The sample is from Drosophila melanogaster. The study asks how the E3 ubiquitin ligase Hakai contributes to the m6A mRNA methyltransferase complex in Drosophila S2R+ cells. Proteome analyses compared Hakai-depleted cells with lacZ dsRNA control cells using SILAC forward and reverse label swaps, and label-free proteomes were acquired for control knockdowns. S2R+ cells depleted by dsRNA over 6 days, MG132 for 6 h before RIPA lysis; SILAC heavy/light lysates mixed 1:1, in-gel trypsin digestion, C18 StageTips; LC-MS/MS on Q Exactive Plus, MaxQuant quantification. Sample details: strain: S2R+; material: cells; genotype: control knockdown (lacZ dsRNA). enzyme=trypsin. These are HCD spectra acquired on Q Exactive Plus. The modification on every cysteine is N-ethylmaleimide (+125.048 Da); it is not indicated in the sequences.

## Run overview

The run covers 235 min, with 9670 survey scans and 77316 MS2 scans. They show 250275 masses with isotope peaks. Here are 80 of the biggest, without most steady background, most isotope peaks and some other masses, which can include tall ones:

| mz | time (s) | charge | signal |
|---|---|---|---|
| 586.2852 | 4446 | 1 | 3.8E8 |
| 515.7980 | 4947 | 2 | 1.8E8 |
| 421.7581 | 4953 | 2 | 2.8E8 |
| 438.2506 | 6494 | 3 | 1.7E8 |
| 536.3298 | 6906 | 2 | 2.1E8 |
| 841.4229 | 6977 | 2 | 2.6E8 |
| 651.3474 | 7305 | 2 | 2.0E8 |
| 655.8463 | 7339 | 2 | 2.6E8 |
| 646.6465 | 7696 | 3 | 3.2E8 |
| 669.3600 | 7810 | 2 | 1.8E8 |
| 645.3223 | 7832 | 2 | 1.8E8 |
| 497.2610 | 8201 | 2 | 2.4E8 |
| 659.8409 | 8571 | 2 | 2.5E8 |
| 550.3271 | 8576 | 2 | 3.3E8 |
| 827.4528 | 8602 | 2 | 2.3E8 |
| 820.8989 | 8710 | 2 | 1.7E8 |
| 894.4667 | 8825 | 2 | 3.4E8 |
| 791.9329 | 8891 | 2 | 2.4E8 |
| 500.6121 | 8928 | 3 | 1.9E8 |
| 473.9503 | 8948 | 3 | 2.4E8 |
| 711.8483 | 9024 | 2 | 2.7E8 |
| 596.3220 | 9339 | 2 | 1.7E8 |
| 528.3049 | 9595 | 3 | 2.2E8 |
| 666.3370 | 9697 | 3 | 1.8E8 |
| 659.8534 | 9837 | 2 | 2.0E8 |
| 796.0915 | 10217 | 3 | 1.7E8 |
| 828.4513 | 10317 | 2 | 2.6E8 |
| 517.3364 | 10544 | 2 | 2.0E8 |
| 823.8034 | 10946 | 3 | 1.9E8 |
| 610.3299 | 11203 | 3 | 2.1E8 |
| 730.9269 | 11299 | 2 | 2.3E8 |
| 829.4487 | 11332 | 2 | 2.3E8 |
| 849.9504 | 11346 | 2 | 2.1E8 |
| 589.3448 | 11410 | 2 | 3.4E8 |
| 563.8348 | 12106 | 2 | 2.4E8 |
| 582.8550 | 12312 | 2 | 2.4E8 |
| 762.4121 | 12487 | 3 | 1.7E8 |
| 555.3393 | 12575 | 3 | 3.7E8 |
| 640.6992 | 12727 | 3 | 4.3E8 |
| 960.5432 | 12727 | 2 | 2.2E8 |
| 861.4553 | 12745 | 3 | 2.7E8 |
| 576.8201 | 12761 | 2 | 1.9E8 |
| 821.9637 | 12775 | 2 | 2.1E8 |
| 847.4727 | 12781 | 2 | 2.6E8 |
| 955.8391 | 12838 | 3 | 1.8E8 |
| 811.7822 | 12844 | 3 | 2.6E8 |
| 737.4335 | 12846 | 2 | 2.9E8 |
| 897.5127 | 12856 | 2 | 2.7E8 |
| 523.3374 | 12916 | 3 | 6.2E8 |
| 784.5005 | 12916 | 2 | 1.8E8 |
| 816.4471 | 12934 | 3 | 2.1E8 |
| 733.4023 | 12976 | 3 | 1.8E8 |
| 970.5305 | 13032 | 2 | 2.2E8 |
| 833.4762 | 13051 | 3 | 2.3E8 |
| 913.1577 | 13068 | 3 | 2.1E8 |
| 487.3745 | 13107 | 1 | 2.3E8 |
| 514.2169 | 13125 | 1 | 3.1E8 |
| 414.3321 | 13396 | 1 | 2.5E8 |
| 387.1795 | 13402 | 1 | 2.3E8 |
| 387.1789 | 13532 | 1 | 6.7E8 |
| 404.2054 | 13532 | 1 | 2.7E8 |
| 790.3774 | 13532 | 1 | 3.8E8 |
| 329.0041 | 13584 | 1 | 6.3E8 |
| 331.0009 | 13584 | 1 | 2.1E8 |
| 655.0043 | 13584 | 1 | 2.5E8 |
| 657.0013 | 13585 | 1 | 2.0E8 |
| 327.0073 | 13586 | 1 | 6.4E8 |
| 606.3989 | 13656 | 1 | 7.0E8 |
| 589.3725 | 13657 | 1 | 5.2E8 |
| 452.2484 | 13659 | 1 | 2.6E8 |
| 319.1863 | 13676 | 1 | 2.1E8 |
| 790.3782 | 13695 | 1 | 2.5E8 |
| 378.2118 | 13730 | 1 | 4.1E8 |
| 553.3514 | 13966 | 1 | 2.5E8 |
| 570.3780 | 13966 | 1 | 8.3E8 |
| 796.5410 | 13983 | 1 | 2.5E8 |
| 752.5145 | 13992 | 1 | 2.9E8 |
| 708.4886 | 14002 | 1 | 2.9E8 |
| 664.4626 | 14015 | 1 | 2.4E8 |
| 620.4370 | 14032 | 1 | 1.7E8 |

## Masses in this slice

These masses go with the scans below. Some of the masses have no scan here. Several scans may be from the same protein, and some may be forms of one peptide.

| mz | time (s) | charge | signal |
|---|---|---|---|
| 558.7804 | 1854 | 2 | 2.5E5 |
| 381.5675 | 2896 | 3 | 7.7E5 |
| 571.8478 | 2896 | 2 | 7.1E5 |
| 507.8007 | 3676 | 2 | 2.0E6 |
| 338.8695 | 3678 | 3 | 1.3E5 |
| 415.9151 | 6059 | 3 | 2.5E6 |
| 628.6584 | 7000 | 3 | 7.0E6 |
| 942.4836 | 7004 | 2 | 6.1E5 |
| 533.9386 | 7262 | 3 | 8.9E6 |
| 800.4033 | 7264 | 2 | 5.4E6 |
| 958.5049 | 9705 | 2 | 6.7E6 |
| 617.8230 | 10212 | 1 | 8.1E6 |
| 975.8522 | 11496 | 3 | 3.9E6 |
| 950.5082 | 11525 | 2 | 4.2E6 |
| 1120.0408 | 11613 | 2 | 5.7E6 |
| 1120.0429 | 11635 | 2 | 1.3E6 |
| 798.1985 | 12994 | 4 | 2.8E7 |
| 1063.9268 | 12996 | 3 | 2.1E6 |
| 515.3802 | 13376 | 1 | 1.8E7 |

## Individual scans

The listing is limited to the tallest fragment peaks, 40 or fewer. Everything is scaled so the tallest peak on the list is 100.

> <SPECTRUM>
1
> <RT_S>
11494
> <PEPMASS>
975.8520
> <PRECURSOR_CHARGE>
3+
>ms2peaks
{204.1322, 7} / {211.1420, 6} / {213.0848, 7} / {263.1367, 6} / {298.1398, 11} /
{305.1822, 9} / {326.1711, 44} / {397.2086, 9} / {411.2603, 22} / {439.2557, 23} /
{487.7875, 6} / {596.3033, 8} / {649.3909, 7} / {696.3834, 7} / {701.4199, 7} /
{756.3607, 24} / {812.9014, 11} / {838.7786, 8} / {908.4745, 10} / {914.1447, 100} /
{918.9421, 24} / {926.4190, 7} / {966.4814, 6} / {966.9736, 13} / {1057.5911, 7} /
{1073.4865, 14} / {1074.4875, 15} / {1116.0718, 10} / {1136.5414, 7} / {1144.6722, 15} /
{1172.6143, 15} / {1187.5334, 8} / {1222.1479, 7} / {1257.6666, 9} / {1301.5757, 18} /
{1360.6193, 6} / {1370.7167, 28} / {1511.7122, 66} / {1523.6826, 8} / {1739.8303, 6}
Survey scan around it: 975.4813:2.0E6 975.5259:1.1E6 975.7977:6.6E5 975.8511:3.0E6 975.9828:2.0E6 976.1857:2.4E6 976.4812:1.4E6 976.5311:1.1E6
ID: unknown

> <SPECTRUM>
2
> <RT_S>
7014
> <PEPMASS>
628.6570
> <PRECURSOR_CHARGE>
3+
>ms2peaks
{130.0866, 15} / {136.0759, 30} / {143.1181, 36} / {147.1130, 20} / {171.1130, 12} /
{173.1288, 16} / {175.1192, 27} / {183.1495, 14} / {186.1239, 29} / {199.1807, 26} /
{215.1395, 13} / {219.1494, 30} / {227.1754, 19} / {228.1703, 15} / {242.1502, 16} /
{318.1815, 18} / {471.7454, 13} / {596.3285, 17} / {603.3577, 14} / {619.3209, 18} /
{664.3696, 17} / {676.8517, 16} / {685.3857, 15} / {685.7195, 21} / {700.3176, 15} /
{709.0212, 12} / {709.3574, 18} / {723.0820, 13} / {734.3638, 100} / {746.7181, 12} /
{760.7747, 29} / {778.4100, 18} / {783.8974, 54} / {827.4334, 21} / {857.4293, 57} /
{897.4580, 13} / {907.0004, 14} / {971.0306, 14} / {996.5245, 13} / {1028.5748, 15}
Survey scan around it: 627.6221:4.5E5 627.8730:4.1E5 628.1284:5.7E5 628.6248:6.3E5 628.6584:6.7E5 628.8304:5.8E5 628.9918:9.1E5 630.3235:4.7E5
ID: GLFVDEQVVEHAEKQR (prob. 90%)
Ion assignments: 734.3638 = y12 2+, 857.4293 = y14 2+, 783.8974 = y13 2+, 143.1181 = a2, 175.1192 = y1, 318.1815 = b3, 676.8517 = y11 2+, 897.4580 = y7, 996.5245 = y8, 171.1130 = b2

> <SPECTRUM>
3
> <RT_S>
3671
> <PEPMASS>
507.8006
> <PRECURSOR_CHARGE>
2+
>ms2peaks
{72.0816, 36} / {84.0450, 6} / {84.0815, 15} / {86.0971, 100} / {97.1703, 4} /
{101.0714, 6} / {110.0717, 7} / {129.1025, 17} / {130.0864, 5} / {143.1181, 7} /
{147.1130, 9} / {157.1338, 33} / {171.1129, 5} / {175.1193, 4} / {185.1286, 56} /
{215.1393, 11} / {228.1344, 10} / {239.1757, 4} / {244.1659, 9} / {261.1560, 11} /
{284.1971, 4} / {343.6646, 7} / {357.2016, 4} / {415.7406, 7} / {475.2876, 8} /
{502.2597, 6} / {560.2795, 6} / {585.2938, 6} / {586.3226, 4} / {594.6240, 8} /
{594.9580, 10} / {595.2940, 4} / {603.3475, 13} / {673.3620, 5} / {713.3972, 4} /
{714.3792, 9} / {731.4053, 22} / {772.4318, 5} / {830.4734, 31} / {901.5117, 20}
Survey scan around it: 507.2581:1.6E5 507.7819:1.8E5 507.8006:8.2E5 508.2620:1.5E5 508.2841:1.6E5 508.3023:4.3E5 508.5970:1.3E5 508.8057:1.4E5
ID: IAVQQTLNK (prob. 99%)
Ion assignments: 86.0971 = imm(L/I), 185.1286 = b2, 72.0816 = imm(V), 157.1338 = a2, 830.4734 = y7, 731.4053 = y6, 901.5117 = y8, 129.1025 = y1-H2O, 84.0815 = imm(K-NH3), 603.3475 = y5, 261.1560 = y2, 215.1393 = internal-TL, 228.1344 = internal-VQ, 714.3792 = y6-NH3, 147.1130 = y1, 475.2876 = y4, 143.1181 = internal-AV-CO, 415.7406 = y7 2+, 84.0450 = imm(Q-NH3), 101.0714 = imm(Q), 130.0864 = y1-NH3, 171.1129 = internal-AV, 586.3226 = y5-NH3, 357.2016 = y6-H2O 2+, 713.3972 = y6-H2O, 284.1971 = b3

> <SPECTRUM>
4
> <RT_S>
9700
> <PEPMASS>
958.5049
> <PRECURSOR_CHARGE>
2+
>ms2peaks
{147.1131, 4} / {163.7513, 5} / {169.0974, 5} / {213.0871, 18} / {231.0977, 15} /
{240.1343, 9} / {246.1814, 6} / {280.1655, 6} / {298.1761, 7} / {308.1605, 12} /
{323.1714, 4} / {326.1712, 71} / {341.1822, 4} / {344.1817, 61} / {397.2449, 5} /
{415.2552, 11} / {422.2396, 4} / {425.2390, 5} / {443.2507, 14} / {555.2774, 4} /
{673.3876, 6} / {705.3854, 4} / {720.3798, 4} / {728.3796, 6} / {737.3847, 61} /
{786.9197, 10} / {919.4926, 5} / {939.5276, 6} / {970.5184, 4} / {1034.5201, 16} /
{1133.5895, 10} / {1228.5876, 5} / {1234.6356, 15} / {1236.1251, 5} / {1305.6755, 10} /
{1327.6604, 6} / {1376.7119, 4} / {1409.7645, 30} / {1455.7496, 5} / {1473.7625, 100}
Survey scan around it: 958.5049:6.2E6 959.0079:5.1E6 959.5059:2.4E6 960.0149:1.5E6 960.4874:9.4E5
ID: ETIVPAATVDM[+15.9949]VNEAIVK (prob. 99%)
Ion assignments: 1473.7625 = y14, 326.1712 = b3-H2O, 737.3847 = y14 2+, 344.1817 = b3, 1409.7645 = y14-CH4SO, 213.0871 = b2-H2O, 1034.5201 = y9, 1234.6356 = y11, 231.0977 = b2, 443.2507 = b4, 415.2552 = a4, 786.9197 = y15 2+, 1133.5895 = y10, 1305.6755 = y12, 240.1343 = internal-PAA, 673.3876 = y6, 246.1814 = y2, 728.3796 = y14-H2O 2+, 425.2390 = b4-H2O, 169.0974 = internal-PA, 919.4926 = y8, 1455.7496 = y14-H2O, 341.1822 = internal-PAAT, 970.5184 = y9-CH4SO, 705.3854 = y14-CH4SO 2+, 147.1131 = y1, 1376.7119 = y13, 555.2774 = internal-PAATVD

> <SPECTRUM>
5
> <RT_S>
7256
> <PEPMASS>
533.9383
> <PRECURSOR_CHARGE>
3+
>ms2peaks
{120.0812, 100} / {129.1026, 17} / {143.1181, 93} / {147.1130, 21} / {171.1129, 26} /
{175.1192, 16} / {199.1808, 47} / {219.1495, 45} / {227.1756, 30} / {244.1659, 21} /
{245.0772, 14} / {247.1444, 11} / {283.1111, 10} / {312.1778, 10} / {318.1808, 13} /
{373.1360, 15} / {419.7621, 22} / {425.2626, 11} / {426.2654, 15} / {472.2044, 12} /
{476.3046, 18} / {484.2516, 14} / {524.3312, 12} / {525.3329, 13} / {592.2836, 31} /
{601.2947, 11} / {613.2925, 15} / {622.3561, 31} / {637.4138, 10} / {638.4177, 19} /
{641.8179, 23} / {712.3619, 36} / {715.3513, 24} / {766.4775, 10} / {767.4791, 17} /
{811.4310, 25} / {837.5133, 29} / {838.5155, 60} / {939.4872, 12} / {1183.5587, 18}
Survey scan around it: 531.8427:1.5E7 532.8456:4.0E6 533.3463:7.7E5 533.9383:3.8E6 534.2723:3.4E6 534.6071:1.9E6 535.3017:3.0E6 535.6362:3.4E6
Compared with scan 2, the neutral mass is about 284.16 Da lighter. The peaks in common include that scan's b2 and b3. Shifted by that mass, divided by the ion's charge: scan 2's y7 to 613.2925 (y5 here), y8 to 712.3619 (y6 here), y12 2+ to 592.2836 (y10 2+ here), y13 2+ to 641.8179 (y11 2+ here), y14 2+ to 715.3513 (y12 2+ here).
ID: GLFVDEQVVEHAEK (prob. 99%)
Ion assignments: 120.0812 = imm(F), 143.1181 = a2, 219.1495 = internal-FV-CO, 712.3619 = y6, 592.2836 = y10 2+, 171.1129 = b2, 811.4310 = y7, 715.3513 = y12 2+, 641.8179 = y11 2+, 147.1130 = y1, 1183.5587 = y10, 129.1026 = y1-H2O, 373.1360 = internal-DEQ, 613.2925 = y5, 484.2516 = y4, 245.0772 = internal-DE, 318.1808 = b3, 939.4872 = y8, 472.2044 = internal-VDEQ, 247.1444 = internal-FV

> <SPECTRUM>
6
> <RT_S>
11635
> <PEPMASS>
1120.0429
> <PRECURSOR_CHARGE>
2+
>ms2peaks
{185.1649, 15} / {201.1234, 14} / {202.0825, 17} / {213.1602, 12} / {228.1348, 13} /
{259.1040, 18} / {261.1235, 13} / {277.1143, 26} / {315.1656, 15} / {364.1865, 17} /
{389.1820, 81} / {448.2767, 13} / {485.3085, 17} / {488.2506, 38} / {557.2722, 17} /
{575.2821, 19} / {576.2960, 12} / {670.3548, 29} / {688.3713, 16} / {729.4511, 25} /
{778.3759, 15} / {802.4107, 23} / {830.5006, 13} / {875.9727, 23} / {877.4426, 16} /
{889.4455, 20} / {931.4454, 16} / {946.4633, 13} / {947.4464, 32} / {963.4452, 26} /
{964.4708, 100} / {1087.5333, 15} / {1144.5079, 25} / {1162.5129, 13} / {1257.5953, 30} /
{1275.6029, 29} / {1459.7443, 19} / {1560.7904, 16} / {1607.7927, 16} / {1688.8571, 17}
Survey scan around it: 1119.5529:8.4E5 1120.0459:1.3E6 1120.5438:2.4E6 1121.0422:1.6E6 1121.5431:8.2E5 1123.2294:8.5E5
ID: LVTPM[+15.9949]YSCNIVVNAEM[+15.9949]LGK (prob. 60%)
Ion assignments: 963.4452 = y16 2+, 575.2821 = y5-H2O, 931.4454 = y16-CH4SO 2+, 877.4426 = y8, 185.1649 = a2, 778.3759 = y7, 213.1602 = b2

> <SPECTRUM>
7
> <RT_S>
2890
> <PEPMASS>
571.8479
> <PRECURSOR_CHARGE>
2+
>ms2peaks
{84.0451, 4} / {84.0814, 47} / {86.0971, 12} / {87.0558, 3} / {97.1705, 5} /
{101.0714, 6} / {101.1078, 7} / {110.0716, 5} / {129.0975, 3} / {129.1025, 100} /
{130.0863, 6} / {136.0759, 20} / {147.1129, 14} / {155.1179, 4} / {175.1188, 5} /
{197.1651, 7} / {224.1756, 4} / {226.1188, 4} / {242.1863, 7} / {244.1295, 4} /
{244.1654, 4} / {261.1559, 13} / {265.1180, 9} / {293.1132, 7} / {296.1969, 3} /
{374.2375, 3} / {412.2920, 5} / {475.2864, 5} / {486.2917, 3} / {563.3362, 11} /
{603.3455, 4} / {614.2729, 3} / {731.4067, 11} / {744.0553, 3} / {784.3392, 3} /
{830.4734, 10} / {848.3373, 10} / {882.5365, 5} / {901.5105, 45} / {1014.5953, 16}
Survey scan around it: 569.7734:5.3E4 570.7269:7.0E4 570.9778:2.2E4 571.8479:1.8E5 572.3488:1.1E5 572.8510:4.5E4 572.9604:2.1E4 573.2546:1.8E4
Relative to scan 3, the neutral mass is about 128.09 Da heavier. Recurring here: scan 3's y1, y2, y4, y5, y6, y7 and y8. Moved by the same mass: scan 3's b3 to 412.2920 (b4 here).
ID: KIAVQQTLNK (prob. 99%)
Ion assignments: 129.1025 = y1-H2O, 84.0814 = imm(K-NH3), 901.5105 = y8, 1014.5953 = y9, 147.1129 = y1, 261.1559 = y2, 86.0971 = imm(L/I), 563.3362 = p-NH3 2+, 731.4067 = y6, 830.4734 = y7, 242.1863 = b2, 101.1078 = a1, 101.0714 = imm(Q), 130.0863 = y1-NH3, 475.2864 = y4, 882.5365 = b8, 412.2920 = b4, 224.1756 = b2-H2O, 244.1295 = y2-NH3, 603.3455 = y5, 84.0451 = imm(Q-NH3), 374.2375 = y3, 296.1969 = b3-NH3, 87.0558 = imm(N)

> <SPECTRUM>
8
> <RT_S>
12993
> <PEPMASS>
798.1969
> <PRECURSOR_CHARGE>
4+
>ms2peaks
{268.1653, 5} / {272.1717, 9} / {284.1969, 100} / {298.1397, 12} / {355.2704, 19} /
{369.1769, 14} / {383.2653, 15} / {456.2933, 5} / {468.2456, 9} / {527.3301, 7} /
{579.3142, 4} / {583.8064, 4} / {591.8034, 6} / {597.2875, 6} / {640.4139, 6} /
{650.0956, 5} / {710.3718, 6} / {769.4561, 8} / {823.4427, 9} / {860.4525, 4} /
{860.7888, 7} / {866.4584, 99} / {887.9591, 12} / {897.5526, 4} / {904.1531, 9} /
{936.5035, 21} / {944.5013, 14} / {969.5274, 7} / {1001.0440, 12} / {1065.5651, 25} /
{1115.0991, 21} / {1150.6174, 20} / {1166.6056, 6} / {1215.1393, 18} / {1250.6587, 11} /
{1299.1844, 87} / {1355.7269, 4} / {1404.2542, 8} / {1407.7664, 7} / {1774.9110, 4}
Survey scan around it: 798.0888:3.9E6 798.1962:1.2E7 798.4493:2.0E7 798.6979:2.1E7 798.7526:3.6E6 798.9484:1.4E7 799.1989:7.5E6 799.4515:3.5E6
ID: VIAVPLPAEAVELLETHSEFFKELAAIPR (prob. 99%)
Ion assignments: 284.1969 = b3, 866.4584 = y23 3+, 1299.1844 = y23 2+, 1065.5651 = y18 2+, 936.5035 = y25 3+, 1115.0991 = y19 2+, 1150.6174 = y20 2+, 355.2704 = a4, 1215.1393 = y21 2+, 383.2653 = b4, 369.1769 = internal-PAEA, 944.5013 = y16 2+, 887.9591 = y15 2+, 298.1397 = internal-PAE, 1001.0440 = y17 2+, 1250.6587 = y22 2+, 468.2456 = internal-PAEAV, 823.4427 = y14 2+, 904.1531 = y24 3+, 272.1717 = y2, 769.4561 = y7, 1404.2542 = y25 2+, 527.3301 = y5, 1407.7664 = y12, 969.5274 = y26 3+, 640.4139 = y6, 597.2875 = internal-PAEAVE, 456.2933 = y4, 268.1653 = internal-AVP, 1355.7269 = y24 2+, 579.3142 = internal-PLPAEA, 897.5526 = y8, 1774.9110 = y15

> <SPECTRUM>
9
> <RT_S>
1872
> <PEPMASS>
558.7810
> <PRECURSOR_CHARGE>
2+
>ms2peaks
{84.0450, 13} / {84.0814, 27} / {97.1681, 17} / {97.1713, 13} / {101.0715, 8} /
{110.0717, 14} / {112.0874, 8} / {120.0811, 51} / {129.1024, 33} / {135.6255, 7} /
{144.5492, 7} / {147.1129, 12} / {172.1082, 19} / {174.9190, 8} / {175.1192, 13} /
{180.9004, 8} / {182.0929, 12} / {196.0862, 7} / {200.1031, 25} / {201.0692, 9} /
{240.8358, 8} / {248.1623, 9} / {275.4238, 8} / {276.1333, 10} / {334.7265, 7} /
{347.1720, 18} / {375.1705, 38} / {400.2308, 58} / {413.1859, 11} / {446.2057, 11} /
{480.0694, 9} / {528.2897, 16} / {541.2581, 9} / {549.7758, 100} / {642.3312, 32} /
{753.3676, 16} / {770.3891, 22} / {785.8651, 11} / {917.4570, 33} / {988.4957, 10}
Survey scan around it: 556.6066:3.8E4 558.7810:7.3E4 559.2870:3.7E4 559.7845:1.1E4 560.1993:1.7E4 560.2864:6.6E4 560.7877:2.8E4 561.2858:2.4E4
ID: QAFQNQPQR (prob. 99%)
Ion assignments: 549.7758 = p-H2O 2+, 400.2308 = y3, 120.0811 = imm(F), 917.4570 = y7, 642.3312 = y5, 200.1031 = b2, 770.3891 = y6, 172.1082 = a2, 347.1720 = b3, 753.3676 = y6-NH3, 528.2897 = y4, 84.0450 = imm(Q-NH3), 175.1192 = y1, 182.0929 = b2-H2O, 276.1333 = internal-FQ, 988.4957 = y8, 101.0715 = a1, 112.0874 = imm(R-NH3)

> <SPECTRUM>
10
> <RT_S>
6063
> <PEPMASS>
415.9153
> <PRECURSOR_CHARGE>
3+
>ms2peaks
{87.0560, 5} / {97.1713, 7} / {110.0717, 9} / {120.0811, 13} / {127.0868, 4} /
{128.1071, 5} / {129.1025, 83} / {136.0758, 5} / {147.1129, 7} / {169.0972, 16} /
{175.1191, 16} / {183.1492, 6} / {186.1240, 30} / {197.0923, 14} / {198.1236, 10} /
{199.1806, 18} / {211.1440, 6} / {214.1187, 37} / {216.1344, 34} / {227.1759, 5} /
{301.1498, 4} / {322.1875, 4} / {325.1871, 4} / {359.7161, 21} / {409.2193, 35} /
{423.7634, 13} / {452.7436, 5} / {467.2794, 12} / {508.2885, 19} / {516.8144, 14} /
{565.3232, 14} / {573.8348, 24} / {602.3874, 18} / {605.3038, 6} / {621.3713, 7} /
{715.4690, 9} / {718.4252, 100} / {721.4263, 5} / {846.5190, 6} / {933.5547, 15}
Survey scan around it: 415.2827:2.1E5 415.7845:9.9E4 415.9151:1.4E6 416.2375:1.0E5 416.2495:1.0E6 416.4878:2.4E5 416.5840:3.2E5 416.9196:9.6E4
ID: VNVSKPIVSFR (prob. 99%)
Ion assignments: 718.4252 = y6, 214.1187 = b2, 409.2193 = y3, 216.1344 = internal-SK, 186.1240 = a2, 573.8348 = y10 2+, 359.7161 = y6 2+, 508.2885 = y4, 175.1191 = y1, 933.5547 = y8, 197.0923 = b2-NH3, 516.8144 = y9 2+, 565.3232 = y10-NH3 2+, 423.7634 = y7 2+, 120.0811 = imm(F), 467.2794 = y8 2+, 198.1236 = internal-SK-H2O, 621.3713 = y5, 183.1492 = internal-PI-CO, 211.1440 = internal-PI, 846.5190 = y7, 721.4263 = b7-NH3, 87.0560 = imm(N), 322.1875 = y2, 301.1498 = internal-NVS

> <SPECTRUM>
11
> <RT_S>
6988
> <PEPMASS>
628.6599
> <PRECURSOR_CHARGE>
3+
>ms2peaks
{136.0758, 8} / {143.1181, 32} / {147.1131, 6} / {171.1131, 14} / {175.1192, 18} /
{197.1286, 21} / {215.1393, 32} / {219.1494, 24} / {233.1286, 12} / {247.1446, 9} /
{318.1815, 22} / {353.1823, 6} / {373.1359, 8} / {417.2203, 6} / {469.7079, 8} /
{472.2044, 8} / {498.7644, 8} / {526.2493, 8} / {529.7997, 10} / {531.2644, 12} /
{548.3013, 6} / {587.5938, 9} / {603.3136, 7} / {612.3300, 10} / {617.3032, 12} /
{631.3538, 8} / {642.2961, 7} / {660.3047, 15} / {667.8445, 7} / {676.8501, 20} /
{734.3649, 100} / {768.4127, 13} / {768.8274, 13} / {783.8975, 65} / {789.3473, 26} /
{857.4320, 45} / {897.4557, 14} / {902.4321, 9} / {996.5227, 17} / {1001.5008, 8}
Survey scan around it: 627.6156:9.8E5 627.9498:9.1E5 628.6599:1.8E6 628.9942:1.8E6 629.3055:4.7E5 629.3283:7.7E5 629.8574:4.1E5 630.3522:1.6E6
Same precursor as scan 2 and at about the same time. Recurring here: that scan's b3, y1, y7, y8, y11 2+, y12 2+, y13 2+ and y14 2+.
ID: GLFVDEQVVEHAEKQR (prob. 99%)
Ion assignments: 734.3649 = y12 2+, 783.8975 = y13 2+, 857.4320 = y14 2+, 143.1181 = a2, 219.1494 = internal-FV-CO, 318.1815 = b3, 676.8501 = y11 2+, 175.1192 = y1, 996.5227 = y8, 171.1131 = b2, 897.4557 = y7, 768.4127 = y6, 612.3300 = y10 2+, 247.1446 = internal-FV, 373.1359 = internal-DEQ, 472.2044 = internal-VDEQ, 498.7644 = y8 2+, 631.3538 = y5, 667.8445 = y11-H2O 2+, 548.3013 = y9 2+

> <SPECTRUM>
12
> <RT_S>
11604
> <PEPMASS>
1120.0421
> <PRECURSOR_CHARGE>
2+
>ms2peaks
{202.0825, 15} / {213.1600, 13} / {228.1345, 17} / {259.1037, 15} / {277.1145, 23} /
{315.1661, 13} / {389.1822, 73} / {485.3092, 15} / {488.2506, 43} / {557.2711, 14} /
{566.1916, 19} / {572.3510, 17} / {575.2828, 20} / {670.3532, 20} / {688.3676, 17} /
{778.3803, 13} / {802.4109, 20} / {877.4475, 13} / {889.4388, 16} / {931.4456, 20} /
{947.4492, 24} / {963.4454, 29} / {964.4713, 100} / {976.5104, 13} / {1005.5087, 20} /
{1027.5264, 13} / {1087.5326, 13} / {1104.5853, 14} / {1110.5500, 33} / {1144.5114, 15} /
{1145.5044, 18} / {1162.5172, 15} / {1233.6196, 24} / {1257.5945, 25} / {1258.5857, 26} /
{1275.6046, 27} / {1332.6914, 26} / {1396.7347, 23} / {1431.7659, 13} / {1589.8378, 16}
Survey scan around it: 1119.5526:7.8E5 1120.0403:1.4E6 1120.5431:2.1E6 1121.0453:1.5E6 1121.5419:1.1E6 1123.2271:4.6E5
ID: LVTPM[+15.9949]YSCNIVVNAEM[+15.9949]LGK (prob. 90%)
Ion assignments: 963.4454 = y16 2+, 931.4456 = y16-CH4SO 2+, 575.2828 = y5-H2O, 877.4475 = y8, 976.5104 = y9, 213.1600 = b2, 778.3803 = y7

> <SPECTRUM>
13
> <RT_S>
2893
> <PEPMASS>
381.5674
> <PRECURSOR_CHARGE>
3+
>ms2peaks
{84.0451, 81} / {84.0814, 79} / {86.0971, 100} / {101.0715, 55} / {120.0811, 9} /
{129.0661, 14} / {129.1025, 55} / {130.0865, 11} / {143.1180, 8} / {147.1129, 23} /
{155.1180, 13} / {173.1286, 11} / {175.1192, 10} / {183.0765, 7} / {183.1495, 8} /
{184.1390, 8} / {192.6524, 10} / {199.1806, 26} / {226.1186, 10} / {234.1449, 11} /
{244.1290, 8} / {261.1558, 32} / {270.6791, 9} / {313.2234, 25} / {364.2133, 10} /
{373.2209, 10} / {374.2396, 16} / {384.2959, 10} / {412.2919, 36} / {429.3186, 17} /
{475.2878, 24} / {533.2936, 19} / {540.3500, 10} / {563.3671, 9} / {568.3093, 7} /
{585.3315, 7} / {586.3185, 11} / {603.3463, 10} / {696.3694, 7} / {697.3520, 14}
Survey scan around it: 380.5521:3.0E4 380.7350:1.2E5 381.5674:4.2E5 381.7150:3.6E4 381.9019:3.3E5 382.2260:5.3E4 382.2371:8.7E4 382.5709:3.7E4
The same neutral mass as scan 7, at another charge and at about the same time. Recurring here: that scan's b4, y1, y2, y3, y4 and y5.
ID: KIAVQQTLNK (prob. 99%)
Ion assignments: 86.0971 = imm(L/I), 84.0451 = imm(Q-NH3), 84.0814 = imm(K-NH3), 129.1025 = y1-H2O, 101.0715 = imm(Q), 412.2919 = b4, 261.1558 = y2, 313.2234 = b3, 475.2878 = y4, 147.1129 = y1, 374.2396 = y3, 130.0865 = y1-NH3, 586.3185 = y5-NH3, 603.3463 = y5, 540.3500 = b5, 384.2959 = a4, 270.6791 = b5 2+, 244.1290 = y2-NH3, 585.3315 = y5-H2O

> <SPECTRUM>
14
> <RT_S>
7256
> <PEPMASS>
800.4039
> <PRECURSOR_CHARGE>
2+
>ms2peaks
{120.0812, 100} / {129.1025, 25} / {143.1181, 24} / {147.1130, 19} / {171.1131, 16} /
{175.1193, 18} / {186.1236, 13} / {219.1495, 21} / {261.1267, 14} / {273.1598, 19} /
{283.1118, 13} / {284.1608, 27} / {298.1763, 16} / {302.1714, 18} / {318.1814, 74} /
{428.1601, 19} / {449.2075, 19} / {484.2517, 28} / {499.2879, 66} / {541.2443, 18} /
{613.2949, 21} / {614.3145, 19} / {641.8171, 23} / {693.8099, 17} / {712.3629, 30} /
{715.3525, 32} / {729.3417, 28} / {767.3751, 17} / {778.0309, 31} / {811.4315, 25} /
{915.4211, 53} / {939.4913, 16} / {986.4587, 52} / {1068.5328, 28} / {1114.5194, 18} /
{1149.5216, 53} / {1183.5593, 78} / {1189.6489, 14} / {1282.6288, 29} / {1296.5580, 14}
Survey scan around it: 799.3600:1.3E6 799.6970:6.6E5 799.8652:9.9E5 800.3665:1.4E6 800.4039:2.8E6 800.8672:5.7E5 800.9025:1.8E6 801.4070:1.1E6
The same neutral mass as scan 5, in a different charge state and at about the same time. Shared peaks include that scan's y4, y5, y6, y7, y8, y10, y11 2+ and y12 2+.
ID: GLFVDEQVVEHAEK (prob. 99%)
Ion assignments: 120.0812 = imm(F), 1183.5593 = y10, 318.1814 = b3, 715.3525 = y12 2+, 712.3629 = y6, 1282.6288 = y11, 1068.5328 = y9, 484.2517 = y4, 129.1025 = y1-H2O, 811.4315 = y7, 143.1181 = a2, 641.8171 = y11 2+, 613.2949 = y5, 147.1130 = y1, 939.4913 = y8, 171.1131 = b2
Probable co-eluting peptide: STIM[+15.9949]YAWDDPTGPK, charge 2, m/z 799.36; its peaks: 302.1714 = b3, 449.2075 = b4, 499.2879 = y5, 614.3145 = y6, 729.3417 = y7, 915.4211 = y8, 986.4587 = y9, 1149.5216 = y10, 1296.5580 = y11

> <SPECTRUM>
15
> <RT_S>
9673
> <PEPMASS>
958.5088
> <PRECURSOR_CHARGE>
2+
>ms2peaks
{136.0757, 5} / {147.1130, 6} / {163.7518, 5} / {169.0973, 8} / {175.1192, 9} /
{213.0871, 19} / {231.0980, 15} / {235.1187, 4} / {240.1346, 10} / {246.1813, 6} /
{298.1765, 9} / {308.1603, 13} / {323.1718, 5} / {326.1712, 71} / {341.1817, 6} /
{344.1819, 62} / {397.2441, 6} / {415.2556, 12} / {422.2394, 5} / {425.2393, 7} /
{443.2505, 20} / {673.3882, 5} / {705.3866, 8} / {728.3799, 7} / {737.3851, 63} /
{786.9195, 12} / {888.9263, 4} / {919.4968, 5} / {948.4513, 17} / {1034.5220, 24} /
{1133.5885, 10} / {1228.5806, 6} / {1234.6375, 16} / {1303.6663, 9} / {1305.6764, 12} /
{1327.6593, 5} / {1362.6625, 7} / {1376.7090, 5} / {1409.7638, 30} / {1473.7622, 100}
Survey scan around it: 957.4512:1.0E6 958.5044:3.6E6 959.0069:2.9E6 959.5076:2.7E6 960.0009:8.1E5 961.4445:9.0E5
The same precursor as scan 4 and at about the same time. The peaks in common include that scan's y9, y10, y11, y12, y13, y14, y14 2+ and y15 2+.
ID: ETIVPAATVDM[+15.9949]VNEAIVK (prob. 99%)
Ion assignments: 1473.7622 = y14, 326.1712 = b3-H2O, 737.3851 = y14 2+, 344.1819 = b3, 1409.7638 = y14-CH4SO, 1034.5220 = y9, 443.2505 = b4, 213.0871 = b2-H2O, 1234.6375 = y11, 231.0980 = b2, 415.2556 = a4, 786.9195 = y15 2+, 1305.6764 = y12, 240.1346 = internal-PAA, 1133.5885 = y10, 169.0973 = internal-PA, 705.3866 = y14-CH4SO 2+, 728.3799 = y14-H2O 2+, 425.2393 = b4-H2O, 246.1813 = y2, 147.1130 = y1, 341.1817 = internal-PAAT, 919.4968 = y8, 1376.7090 = y13, 673.3882 = y6

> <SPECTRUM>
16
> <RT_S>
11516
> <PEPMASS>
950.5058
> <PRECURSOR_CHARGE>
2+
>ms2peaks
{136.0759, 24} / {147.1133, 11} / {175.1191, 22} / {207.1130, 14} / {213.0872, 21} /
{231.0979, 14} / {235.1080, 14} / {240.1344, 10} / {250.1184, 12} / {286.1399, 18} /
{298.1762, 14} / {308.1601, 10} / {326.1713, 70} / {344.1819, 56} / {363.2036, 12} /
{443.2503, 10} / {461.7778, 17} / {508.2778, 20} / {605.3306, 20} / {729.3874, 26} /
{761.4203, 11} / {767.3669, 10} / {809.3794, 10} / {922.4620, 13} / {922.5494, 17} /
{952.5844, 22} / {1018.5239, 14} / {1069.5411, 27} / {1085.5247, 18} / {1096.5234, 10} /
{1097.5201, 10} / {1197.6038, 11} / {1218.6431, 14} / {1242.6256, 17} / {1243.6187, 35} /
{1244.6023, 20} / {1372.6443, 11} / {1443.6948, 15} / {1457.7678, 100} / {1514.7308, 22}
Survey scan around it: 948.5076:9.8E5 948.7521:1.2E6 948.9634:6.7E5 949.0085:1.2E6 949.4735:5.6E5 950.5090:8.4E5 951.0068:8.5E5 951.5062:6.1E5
Compared with scan 4, the neutral mass is about 16.00 Da lighter. The peaks in common include that scan's b2, b3, b4 and y1. Shifted by that mass, divided by the ion's charge: scan 4's y9 to 1018.5239, y11 to 1218.6431, y14 to 1457.7678, y14 2+ to 729.3874.
ID: ETIVPAATVDMVNEAIVK (prob. 90%)
Ion assignments: 1457.7678 = y14, 326.1713 = b3-H2O, 344.1819 = b3, 729.3874 = y14 2+, 213.0872 = b2-H2O, 1018.5239 = y9, 1218.6431 = y11, 231.0979 = b2, 147.1133 = y1, 240.1344 = internal-PAA, 443.2503 = b4

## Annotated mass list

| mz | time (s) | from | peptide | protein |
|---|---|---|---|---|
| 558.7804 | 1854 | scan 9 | QAFQNQPQR | Ribosome assembly protein 1 (Q9VV61) |
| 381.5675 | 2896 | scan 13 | KIAVQQTLNK | Ribosome assembly protein 1 (Q9VV61) |
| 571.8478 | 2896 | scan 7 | KIAVQQTLNK | Ribosome assembly protein 1 (Q9VV61) |
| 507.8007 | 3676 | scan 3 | IAVQQTLNK | Ribosome assembly protein 1 (Q9VV61) |
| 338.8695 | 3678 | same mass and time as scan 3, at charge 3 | IAVQQTLNK | Ribosome assembly protein 1 (Q9VV61) |
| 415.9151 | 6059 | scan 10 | VNVSKPIVSFR | Ribosome assembly protein 1 (Q9VV61) |
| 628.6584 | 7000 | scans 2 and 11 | GLFVDEQVVEHAEKQR | Ribosome assembly protein 1 (Q9VV61) |
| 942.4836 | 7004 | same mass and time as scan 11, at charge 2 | GLFVDEQVVEHAEKQR | Ribosome assembly protein 1 (Q9VV61) |
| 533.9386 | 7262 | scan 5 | GLFVDEQVVEHAEK | Ribosome assembly protein 1 (Q9VV61) |
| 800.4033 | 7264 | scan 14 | GLFVDEQVVEHAEK | Ribosome assembly protein 1 (Q9VV61) |
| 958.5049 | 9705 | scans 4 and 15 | ETIVPAATVDM[+15.9949]VNEAIVK | Ribosome assembly protein 1 (Q9VV61) |
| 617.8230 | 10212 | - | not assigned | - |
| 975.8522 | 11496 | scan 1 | not assigned | - |
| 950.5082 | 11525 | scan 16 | ETIVPAATVDMVNEAIVK | Ribosome assembly protein 1 (Q9VV61) |
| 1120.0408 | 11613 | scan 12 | LVTPM[+15.9949]YSCNIVVNAEM[+15.9949]LGK | Ribosome assembly protein 1 (Q9VV61) |
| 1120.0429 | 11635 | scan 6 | LVTPM[+15.9949]YSCNIVVNAEM[+15.9949]LGK (uncertain) | Ribosome assembly protein 1 (Q9VV61), if the peptide is right |
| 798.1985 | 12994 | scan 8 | VIAVPLPAEAVELLETHSEFFKELAAIPR | Ribosome assembly protein 1 (Q9VV61) |
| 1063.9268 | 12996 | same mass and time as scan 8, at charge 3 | VIAVPLPAEAVELLETHSEFFKELAAIPR | Ribosome assembly protein 1 (Q9VV61) |
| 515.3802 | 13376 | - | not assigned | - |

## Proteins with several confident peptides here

- Scans 2, 3, 4, 5, 7, 8, 9, 10, 11, 12, 13, 14, 15 and 16: 9 peptides of Ribosome assembly protein 1 (CG10162, Q9VV61). These scans cover residues 654-682, 692-701, 707-735, 884-911 and 1012-1027 of its 1033 residues. Scan 6 may belong here too.